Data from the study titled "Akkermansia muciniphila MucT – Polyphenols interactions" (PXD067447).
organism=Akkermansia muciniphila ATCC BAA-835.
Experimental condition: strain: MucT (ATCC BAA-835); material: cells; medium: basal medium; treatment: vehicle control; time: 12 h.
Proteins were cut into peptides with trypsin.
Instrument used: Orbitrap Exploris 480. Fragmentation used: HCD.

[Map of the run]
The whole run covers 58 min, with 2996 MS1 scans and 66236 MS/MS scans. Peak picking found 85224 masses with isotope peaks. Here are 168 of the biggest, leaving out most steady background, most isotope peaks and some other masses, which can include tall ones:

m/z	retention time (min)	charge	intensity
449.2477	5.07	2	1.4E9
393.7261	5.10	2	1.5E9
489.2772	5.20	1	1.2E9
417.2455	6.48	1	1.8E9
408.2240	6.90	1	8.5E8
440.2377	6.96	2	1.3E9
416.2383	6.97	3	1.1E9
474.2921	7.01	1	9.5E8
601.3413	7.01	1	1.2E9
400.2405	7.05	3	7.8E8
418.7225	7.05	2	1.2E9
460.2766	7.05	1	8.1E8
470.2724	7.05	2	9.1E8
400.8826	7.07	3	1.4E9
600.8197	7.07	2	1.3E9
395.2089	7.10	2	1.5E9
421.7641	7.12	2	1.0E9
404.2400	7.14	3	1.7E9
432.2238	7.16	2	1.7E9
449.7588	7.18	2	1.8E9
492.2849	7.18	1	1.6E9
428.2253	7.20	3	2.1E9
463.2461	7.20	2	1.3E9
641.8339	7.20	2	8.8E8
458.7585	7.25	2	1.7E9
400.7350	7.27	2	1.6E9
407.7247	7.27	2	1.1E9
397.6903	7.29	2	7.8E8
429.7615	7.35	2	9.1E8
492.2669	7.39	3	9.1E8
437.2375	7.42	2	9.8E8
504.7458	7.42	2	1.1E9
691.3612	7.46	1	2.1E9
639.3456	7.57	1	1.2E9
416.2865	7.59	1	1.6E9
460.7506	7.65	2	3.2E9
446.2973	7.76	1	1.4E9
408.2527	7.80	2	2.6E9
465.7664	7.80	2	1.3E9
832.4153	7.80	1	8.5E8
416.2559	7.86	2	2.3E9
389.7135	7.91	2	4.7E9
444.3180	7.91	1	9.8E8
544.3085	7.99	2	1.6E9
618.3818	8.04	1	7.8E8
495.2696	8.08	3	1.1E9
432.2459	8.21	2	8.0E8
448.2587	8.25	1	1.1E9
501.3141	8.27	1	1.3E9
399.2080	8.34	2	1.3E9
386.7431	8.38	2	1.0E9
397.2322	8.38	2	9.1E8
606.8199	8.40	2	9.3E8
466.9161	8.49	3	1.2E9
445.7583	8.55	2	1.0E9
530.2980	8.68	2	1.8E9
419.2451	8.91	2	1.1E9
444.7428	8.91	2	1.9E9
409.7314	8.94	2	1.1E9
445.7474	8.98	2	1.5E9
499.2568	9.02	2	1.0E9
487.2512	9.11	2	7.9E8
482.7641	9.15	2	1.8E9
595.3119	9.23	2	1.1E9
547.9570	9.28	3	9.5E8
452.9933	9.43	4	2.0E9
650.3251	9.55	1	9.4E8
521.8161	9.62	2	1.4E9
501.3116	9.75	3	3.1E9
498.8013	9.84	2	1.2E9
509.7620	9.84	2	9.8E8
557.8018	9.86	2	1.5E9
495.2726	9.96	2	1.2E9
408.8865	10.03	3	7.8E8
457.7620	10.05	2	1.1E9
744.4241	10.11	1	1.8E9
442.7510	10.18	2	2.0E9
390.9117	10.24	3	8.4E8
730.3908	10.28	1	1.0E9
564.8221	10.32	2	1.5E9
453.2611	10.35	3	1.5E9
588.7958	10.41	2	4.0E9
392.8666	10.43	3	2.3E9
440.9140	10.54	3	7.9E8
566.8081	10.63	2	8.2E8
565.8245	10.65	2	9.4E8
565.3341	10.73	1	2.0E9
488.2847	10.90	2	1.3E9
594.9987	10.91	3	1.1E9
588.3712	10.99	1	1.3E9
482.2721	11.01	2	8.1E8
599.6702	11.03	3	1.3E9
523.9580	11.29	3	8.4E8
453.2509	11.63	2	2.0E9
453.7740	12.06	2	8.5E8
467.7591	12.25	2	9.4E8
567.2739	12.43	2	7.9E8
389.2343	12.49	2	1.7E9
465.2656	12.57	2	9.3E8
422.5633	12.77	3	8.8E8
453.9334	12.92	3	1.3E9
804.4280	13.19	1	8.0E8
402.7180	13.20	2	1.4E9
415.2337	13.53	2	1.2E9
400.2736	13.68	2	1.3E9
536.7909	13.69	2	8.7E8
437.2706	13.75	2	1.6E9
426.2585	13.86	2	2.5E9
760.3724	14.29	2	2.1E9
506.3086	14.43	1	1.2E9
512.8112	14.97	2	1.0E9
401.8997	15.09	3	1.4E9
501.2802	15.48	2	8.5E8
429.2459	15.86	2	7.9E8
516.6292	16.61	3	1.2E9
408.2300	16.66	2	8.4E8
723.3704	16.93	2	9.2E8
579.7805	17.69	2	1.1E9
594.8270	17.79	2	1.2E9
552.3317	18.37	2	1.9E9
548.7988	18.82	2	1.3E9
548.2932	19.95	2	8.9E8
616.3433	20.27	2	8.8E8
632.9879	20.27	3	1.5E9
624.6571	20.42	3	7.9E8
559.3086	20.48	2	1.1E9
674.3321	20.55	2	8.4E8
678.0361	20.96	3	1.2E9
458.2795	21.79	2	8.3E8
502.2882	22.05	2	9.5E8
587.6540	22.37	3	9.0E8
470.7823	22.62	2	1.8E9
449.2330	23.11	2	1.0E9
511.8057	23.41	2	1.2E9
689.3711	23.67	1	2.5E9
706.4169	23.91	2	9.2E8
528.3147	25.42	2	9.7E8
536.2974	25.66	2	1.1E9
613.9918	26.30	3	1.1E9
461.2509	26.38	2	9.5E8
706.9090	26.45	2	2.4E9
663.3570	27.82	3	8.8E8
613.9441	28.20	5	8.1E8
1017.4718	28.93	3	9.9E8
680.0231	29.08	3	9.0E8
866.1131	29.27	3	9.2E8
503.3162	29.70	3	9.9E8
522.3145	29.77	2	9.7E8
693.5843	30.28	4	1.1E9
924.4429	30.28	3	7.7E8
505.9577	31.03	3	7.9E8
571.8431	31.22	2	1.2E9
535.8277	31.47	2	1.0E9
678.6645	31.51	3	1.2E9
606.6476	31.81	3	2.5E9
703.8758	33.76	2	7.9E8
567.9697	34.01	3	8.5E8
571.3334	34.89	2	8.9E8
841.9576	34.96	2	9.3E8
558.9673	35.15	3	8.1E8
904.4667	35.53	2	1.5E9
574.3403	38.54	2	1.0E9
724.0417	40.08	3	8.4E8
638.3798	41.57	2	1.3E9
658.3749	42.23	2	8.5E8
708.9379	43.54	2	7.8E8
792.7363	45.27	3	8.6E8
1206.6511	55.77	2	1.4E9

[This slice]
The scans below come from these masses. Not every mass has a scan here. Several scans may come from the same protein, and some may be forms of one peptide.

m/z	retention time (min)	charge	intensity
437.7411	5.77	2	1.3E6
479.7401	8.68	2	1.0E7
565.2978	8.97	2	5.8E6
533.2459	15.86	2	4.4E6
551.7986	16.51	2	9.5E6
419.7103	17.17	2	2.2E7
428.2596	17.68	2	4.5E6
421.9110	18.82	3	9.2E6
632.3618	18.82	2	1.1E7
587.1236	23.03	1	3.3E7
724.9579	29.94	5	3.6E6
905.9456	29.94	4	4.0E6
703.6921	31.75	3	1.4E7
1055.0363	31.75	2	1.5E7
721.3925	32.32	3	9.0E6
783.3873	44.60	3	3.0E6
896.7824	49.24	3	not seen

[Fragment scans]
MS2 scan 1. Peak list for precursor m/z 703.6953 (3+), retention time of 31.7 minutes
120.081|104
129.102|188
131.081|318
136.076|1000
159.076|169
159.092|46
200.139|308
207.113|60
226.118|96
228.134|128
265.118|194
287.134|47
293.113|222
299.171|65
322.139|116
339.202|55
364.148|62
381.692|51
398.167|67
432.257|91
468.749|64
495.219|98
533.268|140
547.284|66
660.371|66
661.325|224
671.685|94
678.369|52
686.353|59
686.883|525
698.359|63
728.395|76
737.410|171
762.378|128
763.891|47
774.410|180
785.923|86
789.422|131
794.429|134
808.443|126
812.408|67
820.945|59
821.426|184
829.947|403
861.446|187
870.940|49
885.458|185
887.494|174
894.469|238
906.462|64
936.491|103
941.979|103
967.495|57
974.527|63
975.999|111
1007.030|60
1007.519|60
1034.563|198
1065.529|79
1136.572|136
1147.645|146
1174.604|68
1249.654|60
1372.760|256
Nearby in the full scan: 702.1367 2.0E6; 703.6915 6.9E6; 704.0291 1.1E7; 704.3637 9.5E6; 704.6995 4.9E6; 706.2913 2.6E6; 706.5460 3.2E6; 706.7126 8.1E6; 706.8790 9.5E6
Labelled peaks: 432.257 y3; 547.284 y4; 660.371 y5; 774.410 y6; 887.494 y7; 1034.563 y8; 1147.645 y9; 1372.760 y11; 686.883 y11^2+; 737.410 y12^2+; 794.429 y13^2+; 829.947 y14^2+; 894.469 y15^2+; 975.999 y16^2+; 159.076 b2; 322.139 b3; 129.102 y1-H2O; 678.369 y11-NH3^2+; 728.395 y12-H2O^2+; 785.923 y13-NH3^2+; 820.945 y14-H2O^2+; 821.426 y14-NH3^2+; 885.458 y15-H2O^2+; 967.495 y16-NH3^2+; 131.081 a2; 200.139 internal LN-CO; 226.118 internal PQ; 228.134 internal LN; 265.118 internal YE-CO; 287.134 internal ANT; 293.113 internal YE; 339.202 internal PQL; 364.148 internal AYE; 120.081 F immonium; 136.076 Y immonium
Proposed sequence: SAYEANTPQLFLNIDREK (almost certain, 99%)
Source protein: Transporter, hydrophobe/amphiphile efflux-1 (HAE1) family (Amuc_2030, B2UP69)

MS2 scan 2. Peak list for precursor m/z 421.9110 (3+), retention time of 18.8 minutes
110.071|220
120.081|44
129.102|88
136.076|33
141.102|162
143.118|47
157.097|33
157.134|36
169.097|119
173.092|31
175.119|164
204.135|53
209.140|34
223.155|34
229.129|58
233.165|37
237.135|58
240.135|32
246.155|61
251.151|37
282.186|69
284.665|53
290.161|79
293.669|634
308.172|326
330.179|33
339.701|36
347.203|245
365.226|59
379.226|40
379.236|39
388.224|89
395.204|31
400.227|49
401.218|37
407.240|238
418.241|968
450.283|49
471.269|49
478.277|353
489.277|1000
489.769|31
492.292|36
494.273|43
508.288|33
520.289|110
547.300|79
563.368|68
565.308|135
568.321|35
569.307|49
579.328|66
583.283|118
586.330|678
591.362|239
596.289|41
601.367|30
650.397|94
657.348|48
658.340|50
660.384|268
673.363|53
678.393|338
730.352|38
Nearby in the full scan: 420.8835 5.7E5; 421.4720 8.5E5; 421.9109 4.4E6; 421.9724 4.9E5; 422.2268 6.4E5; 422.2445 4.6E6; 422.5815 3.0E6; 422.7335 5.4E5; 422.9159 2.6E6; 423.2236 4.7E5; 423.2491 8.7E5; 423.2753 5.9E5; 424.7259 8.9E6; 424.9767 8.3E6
Labelled peaks: 175.119 y1; 246.155 y2; 347.203 y3; 418.241 y4; 489.277 y5; 586.330 y6; 293.669 y6^2+; 673.363 y7; 308.172 b3; 407.240 b4; 478.277 b5; 591.362 b6; 678.393 b7; 339.701 b7^2+; 388.224 b8^2+; 229.129 y2-NH3; 330.179 y3-NH3; 400.227 y4-H2O; 401.218 y4-NH3; 471.269 y5-H2O; 568.321 y6-H2O; 569.307 y6-NH3; 284.665 y6-H2O^2+; 290.161 b3-H2O; 660.384 b7-H2O; 143.118 a2; 450.283 a5; 563.368 a6; 650.397 a7; 141.102 internal PA-CO; 169.097 internal PA; 173.092 internal AT; 209.140 internal HV-CO; 223.155 internal LH-CO; 237.135 internal HV; 240.135 internal PAA; 251.151 internal LH; 110.071 H immonium
Proposed sequence: GLHVALSPAATAR (almost certain, 99%)
Source protein: Radical SAM domain protein (Amuc_0792, B2UQ91)

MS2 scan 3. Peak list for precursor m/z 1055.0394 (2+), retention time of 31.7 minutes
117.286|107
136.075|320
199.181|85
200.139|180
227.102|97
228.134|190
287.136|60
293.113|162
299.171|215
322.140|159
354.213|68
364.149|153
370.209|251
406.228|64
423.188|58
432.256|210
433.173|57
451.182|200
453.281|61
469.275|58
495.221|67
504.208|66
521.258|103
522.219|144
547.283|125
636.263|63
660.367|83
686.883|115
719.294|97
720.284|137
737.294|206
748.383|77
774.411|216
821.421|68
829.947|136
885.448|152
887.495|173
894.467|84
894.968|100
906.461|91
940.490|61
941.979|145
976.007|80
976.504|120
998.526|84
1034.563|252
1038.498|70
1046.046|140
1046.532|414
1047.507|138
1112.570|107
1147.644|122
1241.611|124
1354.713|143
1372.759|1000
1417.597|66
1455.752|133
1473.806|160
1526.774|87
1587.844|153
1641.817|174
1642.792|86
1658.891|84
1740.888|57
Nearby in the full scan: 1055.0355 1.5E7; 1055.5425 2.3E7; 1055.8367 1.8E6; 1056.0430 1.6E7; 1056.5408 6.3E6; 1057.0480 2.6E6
The same neutral mass as scan 1, at another charge and at about the same time. Shared peaks include scan 1's y7, y8, y9, y11, y11^2+, y14^2+, y15^2+ and y16^2+.
Labelled peaks: 432.256 y3; 547.283 y4; 660.367 y5; 774.411 y6; 887.495 y7; 1034.563 y8; 1147.644 y9; 1372.759 y11; 686.883 y11^2+; 1473.806 y12; 1587.844 y13; 1658.891 y14; 829.947 y14^2+; 894.467 y15^2+; 976.007 y16^2+; 322.140 b3; 451.182 b4; 522.219 b5; 636.263 b6; 433.173 b4-H2O; 504.208 b5-H2O; 719.294 b7-H2O; 720.284 b7-NH3; 423.188 a4; 200.139 internal LN-CO; 228.134 internal LN; 287.136 internal ANT; 293.113 internal YE; 364.149 internal AYE; 136.075 Y immonium; 894.968 y15^2+ M+1; 976.504 y16^2+ M+1
Proposed sequence: SAYEANTPQLFLNIDREK (almost certain, 99%)
Source protein: Transporter, hydrophobe/amphiphile efflux-1 (HAE1) family (Amuc_2030, B2UP69)

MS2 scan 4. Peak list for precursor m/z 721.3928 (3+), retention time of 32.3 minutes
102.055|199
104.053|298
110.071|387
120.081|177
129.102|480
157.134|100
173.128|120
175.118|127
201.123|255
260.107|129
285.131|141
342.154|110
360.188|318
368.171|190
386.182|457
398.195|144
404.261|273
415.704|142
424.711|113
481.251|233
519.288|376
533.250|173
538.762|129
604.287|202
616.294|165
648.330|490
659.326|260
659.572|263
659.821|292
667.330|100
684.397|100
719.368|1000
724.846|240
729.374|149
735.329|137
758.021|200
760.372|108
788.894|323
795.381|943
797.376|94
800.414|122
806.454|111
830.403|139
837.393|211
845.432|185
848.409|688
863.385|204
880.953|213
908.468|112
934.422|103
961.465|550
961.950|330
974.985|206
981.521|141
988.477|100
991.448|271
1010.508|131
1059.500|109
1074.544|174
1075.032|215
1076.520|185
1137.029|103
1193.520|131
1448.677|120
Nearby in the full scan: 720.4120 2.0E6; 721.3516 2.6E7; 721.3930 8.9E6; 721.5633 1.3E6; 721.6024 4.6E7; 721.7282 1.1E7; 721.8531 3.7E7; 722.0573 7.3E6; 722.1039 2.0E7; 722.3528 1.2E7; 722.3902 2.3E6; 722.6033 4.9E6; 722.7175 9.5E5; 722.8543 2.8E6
Labelled peaks: 175.118 y1; 795.381 y7; 398.195 y7^2+; 908.468 y8; 981.521 y17^2+; 201.123 b2; 684.397 b12^2+; 173.128 a2; 104.053 M immonium
Proposed sequence: VTNDLLDKINKLPGTMYAR (about even, 60%)
Source protein: Transporter, hydrophobe/amphiphile efflux-1 (HAE1) family (Amuc_2030, B2UP69), if the peptide is right
Probable co-eluting peptide: FTHFAMGAAGMALKDSGLDLEAEDKTR/4 at m/z 721.35, with 386.182 b3; 404.261 y3; 519.288 y4; 533.250 b4; 604.287 b5; 648.330 y5; 719.368 y6; 735.329 b6; 848.409 y7; 863.385 b8; 934.422 b9; 991.448 b10; 1076.520 y9; 1193.520 b12; 1448.677 y13

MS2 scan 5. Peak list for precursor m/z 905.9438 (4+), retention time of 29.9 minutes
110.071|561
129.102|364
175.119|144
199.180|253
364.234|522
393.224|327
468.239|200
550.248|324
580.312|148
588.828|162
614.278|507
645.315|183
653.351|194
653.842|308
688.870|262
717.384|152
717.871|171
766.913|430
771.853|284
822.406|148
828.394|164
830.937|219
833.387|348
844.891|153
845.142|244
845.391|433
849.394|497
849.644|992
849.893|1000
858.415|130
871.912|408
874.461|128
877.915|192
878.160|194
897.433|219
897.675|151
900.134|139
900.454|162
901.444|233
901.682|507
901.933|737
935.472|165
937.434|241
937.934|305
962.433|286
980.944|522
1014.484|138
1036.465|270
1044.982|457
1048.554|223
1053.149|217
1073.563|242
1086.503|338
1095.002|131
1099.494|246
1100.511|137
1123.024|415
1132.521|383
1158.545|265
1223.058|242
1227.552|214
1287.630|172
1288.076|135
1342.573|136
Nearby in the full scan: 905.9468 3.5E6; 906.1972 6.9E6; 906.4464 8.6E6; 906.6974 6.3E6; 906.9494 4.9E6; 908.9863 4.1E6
Labelled peaks: 175.119 y1; 393.224 y3; 645.315 y5; 833.387 y7; 962.433 y8; 1099.494 y9; 550.248 y9^2+; 1227.552 y11; 614.278 y11^2+; 1342.573 y12; 771.853 y14^2+; 828.394 y15^2+; 871.912 y16^2+; 937.434 y17^2+; 980.944 y18^2+; 1044.982 y19^2+; 1123.024 y21^2+; 1158.545 y22^2+; 1223.058 y23^2+; 858.415 y24^3+; 1014.484 y28^3+; 1086.503 y30^3+; 364.234 b3; 580.312 b5; 935.472 b8; 468.239 b8^2+; 1048.554 b9; 588.828 b10^2+; 653.351 b11^2+; 688.870 b12^2+; 717.384 b13^2+; 766.913 b14^2+; 830.937 b15^2+; 874.461 b16^2+; 1100.511 b31^3+; 1036.465 y19-NH3^2+; 199.180 a2; 901.444 precursor-H2O^4+; 901.682 precursor-NH3^4+; 110.071 H immonium; 901.933 precursor-NH3^4+ M+1; 937.934 y17^2+ M+1
Proposed sequence: LLHTDFHALKEAGVQSMSLSLDGAHESTHDAFR (almost certain, 99%)
Source protein: Radical SAM domain protein (Amuc_0792, B2UQ91)

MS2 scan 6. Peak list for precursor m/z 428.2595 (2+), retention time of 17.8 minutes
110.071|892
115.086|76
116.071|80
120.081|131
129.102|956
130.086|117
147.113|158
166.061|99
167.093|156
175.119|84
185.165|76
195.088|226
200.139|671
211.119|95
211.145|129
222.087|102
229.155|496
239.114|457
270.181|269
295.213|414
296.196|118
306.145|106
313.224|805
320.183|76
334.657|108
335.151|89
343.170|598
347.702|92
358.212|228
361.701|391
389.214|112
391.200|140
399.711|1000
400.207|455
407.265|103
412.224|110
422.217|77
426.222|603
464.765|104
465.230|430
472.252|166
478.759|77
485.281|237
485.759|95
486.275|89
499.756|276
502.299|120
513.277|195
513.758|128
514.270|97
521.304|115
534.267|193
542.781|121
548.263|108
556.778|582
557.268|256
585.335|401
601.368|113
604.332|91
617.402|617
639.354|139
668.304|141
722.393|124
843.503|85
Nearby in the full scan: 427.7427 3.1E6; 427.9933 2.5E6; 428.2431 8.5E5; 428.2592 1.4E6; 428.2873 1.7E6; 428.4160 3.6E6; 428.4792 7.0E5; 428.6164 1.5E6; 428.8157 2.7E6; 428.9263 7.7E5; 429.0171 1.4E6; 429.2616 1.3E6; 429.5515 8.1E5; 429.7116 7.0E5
Labelled peaks: 147.113 y1; 407.265 y3; 617.402 y5; 239.114 b2; 129.102 y1-H2O; 130.086 y1-NH3; 211.119 a2; 110.071 H immonium; 120.081 F immonium
Proposed sequence: THPLFLK (highly likely, 95%)
Source protein: Radical SAM domain protein (Amuc_0792, B2UQ91)
Probable co-eluting peptide: RVSELHEFNPMLGHRGCR/5 at m/z 428.42, with 175.119 y1; 335.151 y3; 472.252 b4; 585.335 b5; 722.393 b6

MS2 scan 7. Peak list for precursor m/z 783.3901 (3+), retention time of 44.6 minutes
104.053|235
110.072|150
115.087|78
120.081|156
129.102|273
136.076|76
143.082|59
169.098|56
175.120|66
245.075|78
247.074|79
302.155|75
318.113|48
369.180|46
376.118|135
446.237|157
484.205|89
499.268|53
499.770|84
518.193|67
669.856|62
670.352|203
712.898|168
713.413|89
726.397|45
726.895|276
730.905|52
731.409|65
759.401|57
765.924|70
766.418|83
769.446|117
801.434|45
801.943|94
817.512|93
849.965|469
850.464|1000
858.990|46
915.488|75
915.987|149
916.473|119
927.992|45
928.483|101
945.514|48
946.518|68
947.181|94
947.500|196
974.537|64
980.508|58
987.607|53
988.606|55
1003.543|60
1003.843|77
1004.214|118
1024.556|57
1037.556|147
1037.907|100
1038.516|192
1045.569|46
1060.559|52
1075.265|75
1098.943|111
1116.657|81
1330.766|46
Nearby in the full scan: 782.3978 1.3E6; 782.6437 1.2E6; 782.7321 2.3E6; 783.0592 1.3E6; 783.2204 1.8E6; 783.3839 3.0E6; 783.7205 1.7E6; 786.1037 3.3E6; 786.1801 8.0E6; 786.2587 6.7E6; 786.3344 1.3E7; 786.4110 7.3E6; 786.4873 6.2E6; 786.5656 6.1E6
Labelled peaks: 175.120 y1; 817.512 y6; 987.607 y8; 1116.657 y9; 1330.766 y11; 765.924 y13^2+; 801.434 y14^2+; 849.965 y15^2+; 915.488 y16^2+; 143.082 b2; 518.193 b5; 115.087 a2; 104.053 M immonium; 850.464 y15^2+ M+1; 915.987 y16^2+ M+1; 988.606 y8 M+1
Proposed sequence: AAMDEMPAAEDVEAVWKKLSR with an M+1 precursor (almost certain, 99%)
Source protein: Radical SAM domain protein (Amuc_0792, B2UQ91)

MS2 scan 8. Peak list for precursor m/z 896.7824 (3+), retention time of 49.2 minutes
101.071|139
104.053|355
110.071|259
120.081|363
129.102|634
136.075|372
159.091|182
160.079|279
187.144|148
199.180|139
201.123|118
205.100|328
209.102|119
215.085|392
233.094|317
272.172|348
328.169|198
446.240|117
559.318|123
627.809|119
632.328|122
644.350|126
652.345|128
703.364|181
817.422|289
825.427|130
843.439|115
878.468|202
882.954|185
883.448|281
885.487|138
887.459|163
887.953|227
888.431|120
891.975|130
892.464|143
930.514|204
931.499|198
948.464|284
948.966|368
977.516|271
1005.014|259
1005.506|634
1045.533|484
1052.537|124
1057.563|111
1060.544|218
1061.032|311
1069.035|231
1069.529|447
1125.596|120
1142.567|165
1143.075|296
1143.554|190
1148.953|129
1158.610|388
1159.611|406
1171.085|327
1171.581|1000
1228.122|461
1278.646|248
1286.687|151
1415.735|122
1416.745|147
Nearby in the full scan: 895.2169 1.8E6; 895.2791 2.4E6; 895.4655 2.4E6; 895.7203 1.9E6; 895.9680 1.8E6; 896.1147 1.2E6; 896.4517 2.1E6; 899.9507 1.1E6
Labelled peaks: 632.328 y5; 703.364 y6; 817.422 y7; 930.514 y8; 1045.533 y9; 1158.610 y10; 1286.687 y11; 1415.735 y12; 825.427 y14^2+; 882.954 y15^2+; 948.464 y16^2+; 1005.014 y17^2+; 1069.035 y18^2+; 1142.567 y19^2+; 1171.085 y20^2+; 233.094 b2; 215.085 b2-H2O; 328.169 b3-H2O; 205.100 a2; 446.240 internal LGFQ; 101.071 Q immonium; 104.053 M immonium; 120.081 F immonium; 136.075 Y immonium; 883.448 y15^2+ M+1; 948.966 y16^2+ M+1; 1069.529 y18^2+ M+1; 1143.075 y19^2+ M+1; 1159.611 y10 M+1; 1171.581 y20^2+ M+1; 1416.745 y12 M+1
Proposed sequence: MTLGFQLMDAYEKIDLNAQELSR with an M+2 precursor (almost certain, 98%)
Source protein: Anion transporter (Amuc_0859, B2UQF7)

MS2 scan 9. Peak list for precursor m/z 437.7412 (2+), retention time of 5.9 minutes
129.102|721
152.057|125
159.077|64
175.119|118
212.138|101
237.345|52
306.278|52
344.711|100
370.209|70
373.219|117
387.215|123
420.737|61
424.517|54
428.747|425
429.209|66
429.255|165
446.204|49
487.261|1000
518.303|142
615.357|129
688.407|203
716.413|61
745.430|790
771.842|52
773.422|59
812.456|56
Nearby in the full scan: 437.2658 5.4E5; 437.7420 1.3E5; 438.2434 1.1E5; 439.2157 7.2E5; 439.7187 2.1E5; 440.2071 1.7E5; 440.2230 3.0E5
Labelled peaks: 175.119 y1; 487.261 y4; 615.357 y5; 716.413 y6; 773.422 y7; 387.215 y7^2+; 159.077 b2; 370.209 b4-H2O
Proposed sequence: TGTKPQSR (almost certain, 99%)
Source protein: Uncharacterized protein (Amuc_0843, B2UQE1)

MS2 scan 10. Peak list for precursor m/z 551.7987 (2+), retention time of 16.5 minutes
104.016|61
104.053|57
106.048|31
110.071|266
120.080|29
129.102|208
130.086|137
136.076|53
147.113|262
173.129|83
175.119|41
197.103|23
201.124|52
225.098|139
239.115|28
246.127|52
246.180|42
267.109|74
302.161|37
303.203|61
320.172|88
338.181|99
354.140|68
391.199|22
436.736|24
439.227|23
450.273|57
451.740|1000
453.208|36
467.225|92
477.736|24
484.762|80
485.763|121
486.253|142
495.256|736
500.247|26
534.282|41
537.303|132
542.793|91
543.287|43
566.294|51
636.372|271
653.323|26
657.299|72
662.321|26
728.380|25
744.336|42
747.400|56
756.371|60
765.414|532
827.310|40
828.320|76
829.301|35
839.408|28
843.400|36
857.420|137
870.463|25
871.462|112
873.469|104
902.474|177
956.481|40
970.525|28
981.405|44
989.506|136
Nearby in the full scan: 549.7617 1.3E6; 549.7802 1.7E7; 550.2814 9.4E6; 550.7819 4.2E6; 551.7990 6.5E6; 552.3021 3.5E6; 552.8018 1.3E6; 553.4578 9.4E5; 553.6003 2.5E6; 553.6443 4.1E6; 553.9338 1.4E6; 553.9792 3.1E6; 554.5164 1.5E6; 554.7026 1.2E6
Labelled peaks: 147.113 y1; 246.180 y2; 303.203 y3; 450.273 y4; 537.303 y5; 636.372 y6; 765.414 y7; 902.474 y8; 451.740 y8^2+; 989.506 y9; 495.256 y9^2+; 201.124 b2; 338.181 b3; 467.225 b4; 566.294 b5; 653.323 b6; 857.420 b8; 956.481 b9; 129.102 y1-H2O; 130.086 y1-NH3; 747.400 y7-H2O; 486.253 y9-H2O^2+; 320.172 b3-H2O; 839.408 b8-H2O; 173.129 a2; 439.227 a4; 542.793 precursor-H2O^2+; 543.287 precursor-NH3^2+; 197.103 internal SH-CO; 225.098 internal SH; 239.115 internal HE-CO; 267.109 internal HE; 354.140 internal SHE; 391.199 internal VSFG; 453.208 internal SHEV; 110.071 H immonium; 120.080 F immonium
Proposed sequence: ISHEVSFGVK (almost certain, 99%)
Source protein: Radical SAM domain protein (Amuc_0792, B2UQ91)

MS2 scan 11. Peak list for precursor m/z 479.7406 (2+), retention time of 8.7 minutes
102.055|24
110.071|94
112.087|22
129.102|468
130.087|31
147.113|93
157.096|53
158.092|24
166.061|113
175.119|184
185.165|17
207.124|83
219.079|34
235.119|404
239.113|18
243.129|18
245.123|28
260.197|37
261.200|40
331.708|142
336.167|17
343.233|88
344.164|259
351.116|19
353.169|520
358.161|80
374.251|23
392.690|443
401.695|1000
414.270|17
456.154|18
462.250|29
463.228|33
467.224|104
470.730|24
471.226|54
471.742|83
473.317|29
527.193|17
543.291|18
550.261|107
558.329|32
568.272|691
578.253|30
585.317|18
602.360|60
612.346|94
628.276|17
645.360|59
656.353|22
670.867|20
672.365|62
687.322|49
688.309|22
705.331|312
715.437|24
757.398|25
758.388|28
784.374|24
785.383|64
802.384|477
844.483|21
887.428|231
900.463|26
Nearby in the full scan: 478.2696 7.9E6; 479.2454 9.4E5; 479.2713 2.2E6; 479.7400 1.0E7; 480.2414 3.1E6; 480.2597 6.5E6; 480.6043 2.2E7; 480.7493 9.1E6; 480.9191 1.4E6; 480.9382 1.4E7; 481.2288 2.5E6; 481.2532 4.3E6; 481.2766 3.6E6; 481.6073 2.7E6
Labelled peaks: 175.119 y1; 467.224 y3; 568.272 y4; 705.331 y5; 353.169 y5^2+; 802.384 y6; 401.695 y6^2+; 157.096 b2; 158.092 y1-NH3; 550.261 y4-H2O; 687.322 y5-H2O; 688.309 y5-NH3; 344.164 y5-H2O^2+; 129.102 a2; 470.730 precursor-H2O^2+; 471.226 precursor-NH3^2+; 207.124 internal PH-CO; 235.119 internal PH; 239.113 internal HT; 336.167 internal PHT; 628.276 internal PHTYE; 102.055 E immonium; 110.071 H immonium; 112.087 R-NH3 immonium
Proposed sequence: GVPHTYER (almost certain, 99%)
Source protein: Radical SAM domain protein (Amuc_0792, B2UQ91)
Probable co-eluting peptide: VIRENPEEVKAR/3 at m/z 480.60, with 374.251 y3; 473.317 y4; 602.360 y5; 612.346 b5

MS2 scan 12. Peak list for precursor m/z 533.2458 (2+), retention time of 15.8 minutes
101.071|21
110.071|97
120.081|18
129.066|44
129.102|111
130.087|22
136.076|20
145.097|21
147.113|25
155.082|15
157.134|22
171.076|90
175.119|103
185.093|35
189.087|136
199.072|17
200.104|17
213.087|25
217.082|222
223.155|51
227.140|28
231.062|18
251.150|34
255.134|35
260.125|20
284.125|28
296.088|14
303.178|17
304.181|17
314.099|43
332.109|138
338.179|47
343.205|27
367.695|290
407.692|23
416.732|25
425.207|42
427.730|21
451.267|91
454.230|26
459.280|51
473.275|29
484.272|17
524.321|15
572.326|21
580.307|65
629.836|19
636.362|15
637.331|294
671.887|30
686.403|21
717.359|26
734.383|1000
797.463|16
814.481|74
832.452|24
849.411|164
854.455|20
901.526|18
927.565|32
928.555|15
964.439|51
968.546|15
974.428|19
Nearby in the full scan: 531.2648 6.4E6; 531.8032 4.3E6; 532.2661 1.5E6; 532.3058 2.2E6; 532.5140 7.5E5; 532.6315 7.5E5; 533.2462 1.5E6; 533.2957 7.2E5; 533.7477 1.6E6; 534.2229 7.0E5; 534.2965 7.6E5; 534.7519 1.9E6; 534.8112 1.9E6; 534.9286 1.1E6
Labelled peaks: 175.119 y1; 338.179 y2; 451.267 y3; 580.307 y4; 637.331 y5; 734.383 y6; 367.695 y6^2+; 849.411 y7; 425.207 y7^2+; 964.439 y8; 217.082 b2; 332.109 b3; 717.359 y6-NH3; 199.072 b2-H2O; 314.099 b3-H2O; 189.087 a2; 155.082 internal PG; 185.093 internal DP-CO; 213.087 internal DP; 231.062 internal DD; 284.125 internal PGE; 136.076 Y immonium
Proposed sequence: TDDPGEIYR (almost certain, 99%)
Source protein: Radical SAM domain protein (Amuc_0792, B2UQ91)

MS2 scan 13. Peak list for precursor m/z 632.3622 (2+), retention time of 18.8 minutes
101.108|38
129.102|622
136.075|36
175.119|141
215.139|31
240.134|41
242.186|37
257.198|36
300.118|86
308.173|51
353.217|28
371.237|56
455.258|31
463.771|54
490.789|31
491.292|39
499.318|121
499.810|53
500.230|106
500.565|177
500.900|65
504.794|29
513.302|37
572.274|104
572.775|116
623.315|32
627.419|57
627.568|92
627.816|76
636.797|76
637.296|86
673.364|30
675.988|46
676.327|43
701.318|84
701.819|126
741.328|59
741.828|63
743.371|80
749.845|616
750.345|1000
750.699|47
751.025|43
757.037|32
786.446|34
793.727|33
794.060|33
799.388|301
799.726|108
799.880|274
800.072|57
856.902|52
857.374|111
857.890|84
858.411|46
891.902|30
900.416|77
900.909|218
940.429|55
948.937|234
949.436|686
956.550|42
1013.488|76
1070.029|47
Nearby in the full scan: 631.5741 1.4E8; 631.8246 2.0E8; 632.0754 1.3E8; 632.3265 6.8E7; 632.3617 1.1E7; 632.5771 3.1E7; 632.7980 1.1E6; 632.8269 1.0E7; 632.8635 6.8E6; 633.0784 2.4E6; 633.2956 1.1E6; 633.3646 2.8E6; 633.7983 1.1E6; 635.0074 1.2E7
Same neutral mass as scan 2, in a different charge state and at about the same time. The peaks in common include scan 2's b3, y1 and y7.
Labelled peaks: 175.119 y1; 673.364 y7; 786.446 y8; 956.550 y10; 308.173 b3
Proposed sequence: GLHVALSPAATAR (highly likely, 90%)
Source protein: Radical SAM domain protein (Amuc_0792, B2UQ91)

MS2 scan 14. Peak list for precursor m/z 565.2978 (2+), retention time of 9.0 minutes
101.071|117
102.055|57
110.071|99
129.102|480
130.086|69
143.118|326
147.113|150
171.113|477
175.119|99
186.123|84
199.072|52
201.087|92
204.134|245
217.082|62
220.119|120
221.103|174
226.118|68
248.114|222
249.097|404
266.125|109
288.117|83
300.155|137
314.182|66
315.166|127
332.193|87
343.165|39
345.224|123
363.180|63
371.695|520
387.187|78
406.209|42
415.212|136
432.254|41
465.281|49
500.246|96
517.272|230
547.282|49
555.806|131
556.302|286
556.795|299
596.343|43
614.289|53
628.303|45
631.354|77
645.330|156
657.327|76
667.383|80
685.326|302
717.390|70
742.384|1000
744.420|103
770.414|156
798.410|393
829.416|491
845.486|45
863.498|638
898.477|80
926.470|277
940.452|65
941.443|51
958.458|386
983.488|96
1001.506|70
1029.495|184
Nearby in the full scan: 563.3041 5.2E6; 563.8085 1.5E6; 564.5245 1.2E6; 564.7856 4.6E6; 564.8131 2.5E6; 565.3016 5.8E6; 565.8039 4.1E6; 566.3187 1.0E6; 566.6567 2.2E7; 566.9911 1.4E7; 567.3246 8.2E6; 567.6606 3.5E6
Labelled peaks: 147.113 y1; 204.134 y2; 332.193 y3; 500.246 b4; 614.289 b5; 685.326 b6; 343.165 b6^2+; 798.410 b7; 926.470 b8; 983.488 b9; 129.102 y1-H2O; 130.086 y1-NH3; 186.123 y2-H2O; 314.182 y3-H2O; 315.166 y3-NH3; 657.327 a6; 770.414 a7; 898.477 a8; 556.302 precursor-H2O^2+; 101.071 Q immonium
Proposed sequence: LRDDNALQGK (highly likely, 90%)
Source protein: Radical SAM domain protein (Amuc_0792, B2UQ91)

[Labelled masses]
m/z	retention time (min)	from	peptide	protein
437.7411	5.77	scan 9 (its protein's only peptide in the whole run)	TGTKPQSR	Uncharacterized protein (B2UQE1) (rests on one peptide)
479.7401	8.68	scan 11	GVPHTYER	Radical SAM domain protein (B2UQ91)
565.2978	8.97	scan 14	LRDDNALQGK	Radical SAM domain protein (B2UQ91)
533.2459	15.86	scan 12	TDDPGEIYR	Radical SAM domain protein (B2UQ91)
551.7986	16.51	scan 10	ISHEVSFGVK	Radical SAM domain protein (B2UQ91)
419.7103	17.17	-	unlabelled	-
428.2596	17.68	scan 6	THPLFLK	Radical SAM domain protein (B2UQ91)
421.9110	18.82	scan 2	GLHVALSPAATAR	Radical SAM domain protein (B2UQ91)
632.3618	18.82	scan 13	GLHVALSPAATAR	Radical SAM domain protein (B2UQ91)
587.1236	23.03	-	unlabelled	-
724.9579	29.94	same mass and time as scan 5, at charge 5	LLHTDFHALKEAGVQSMSLSLDGAHESTHDAFR	Radical SAM domain protein (B2UQ91)
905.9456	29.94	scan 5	LLHTDFHALKEAGVQSMSLSLDGAHESTHDAFR	Radical SAM domain protein (B2UQ91)
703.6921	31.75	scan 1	SAYEANTPQLFLNIDREK	Transporter, hydrophobe/amphiphile efflux-1 (HAE1) family (B2UP69)
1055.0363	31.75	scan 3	SAYEANTPQLFLNIDREK	Transporter, hydrophobe/amphiphile efflux-1 (HAE1) family (B2UP69)
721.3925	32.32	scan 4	VTNDLLDKINKLPGTMYAR (uncertain)	Transporter, hydrophobe/amphiphile efflux-1 (HAE1) family (B2UP69), if the peptide is right
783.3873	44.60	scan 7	AAMDEMPAAEDVEAVWKKLSR with an M+1 precursor	Radical SAM domain protein (B2UQ91)
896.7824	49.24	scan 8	MTLGFQLMDAYEKIDLNAQELSR with an M+2 precursor	Anion transporter (B2UQF7)

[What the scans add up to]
- Scans 2, 5, 6, 7, 10, 11, 12, 13 and 14: 8 peptides of Radical SAM domain protein (Amuc_0792, B2UQ91). These scans cover residues 89-142, 197-227 and 286-311 of its 353 residues.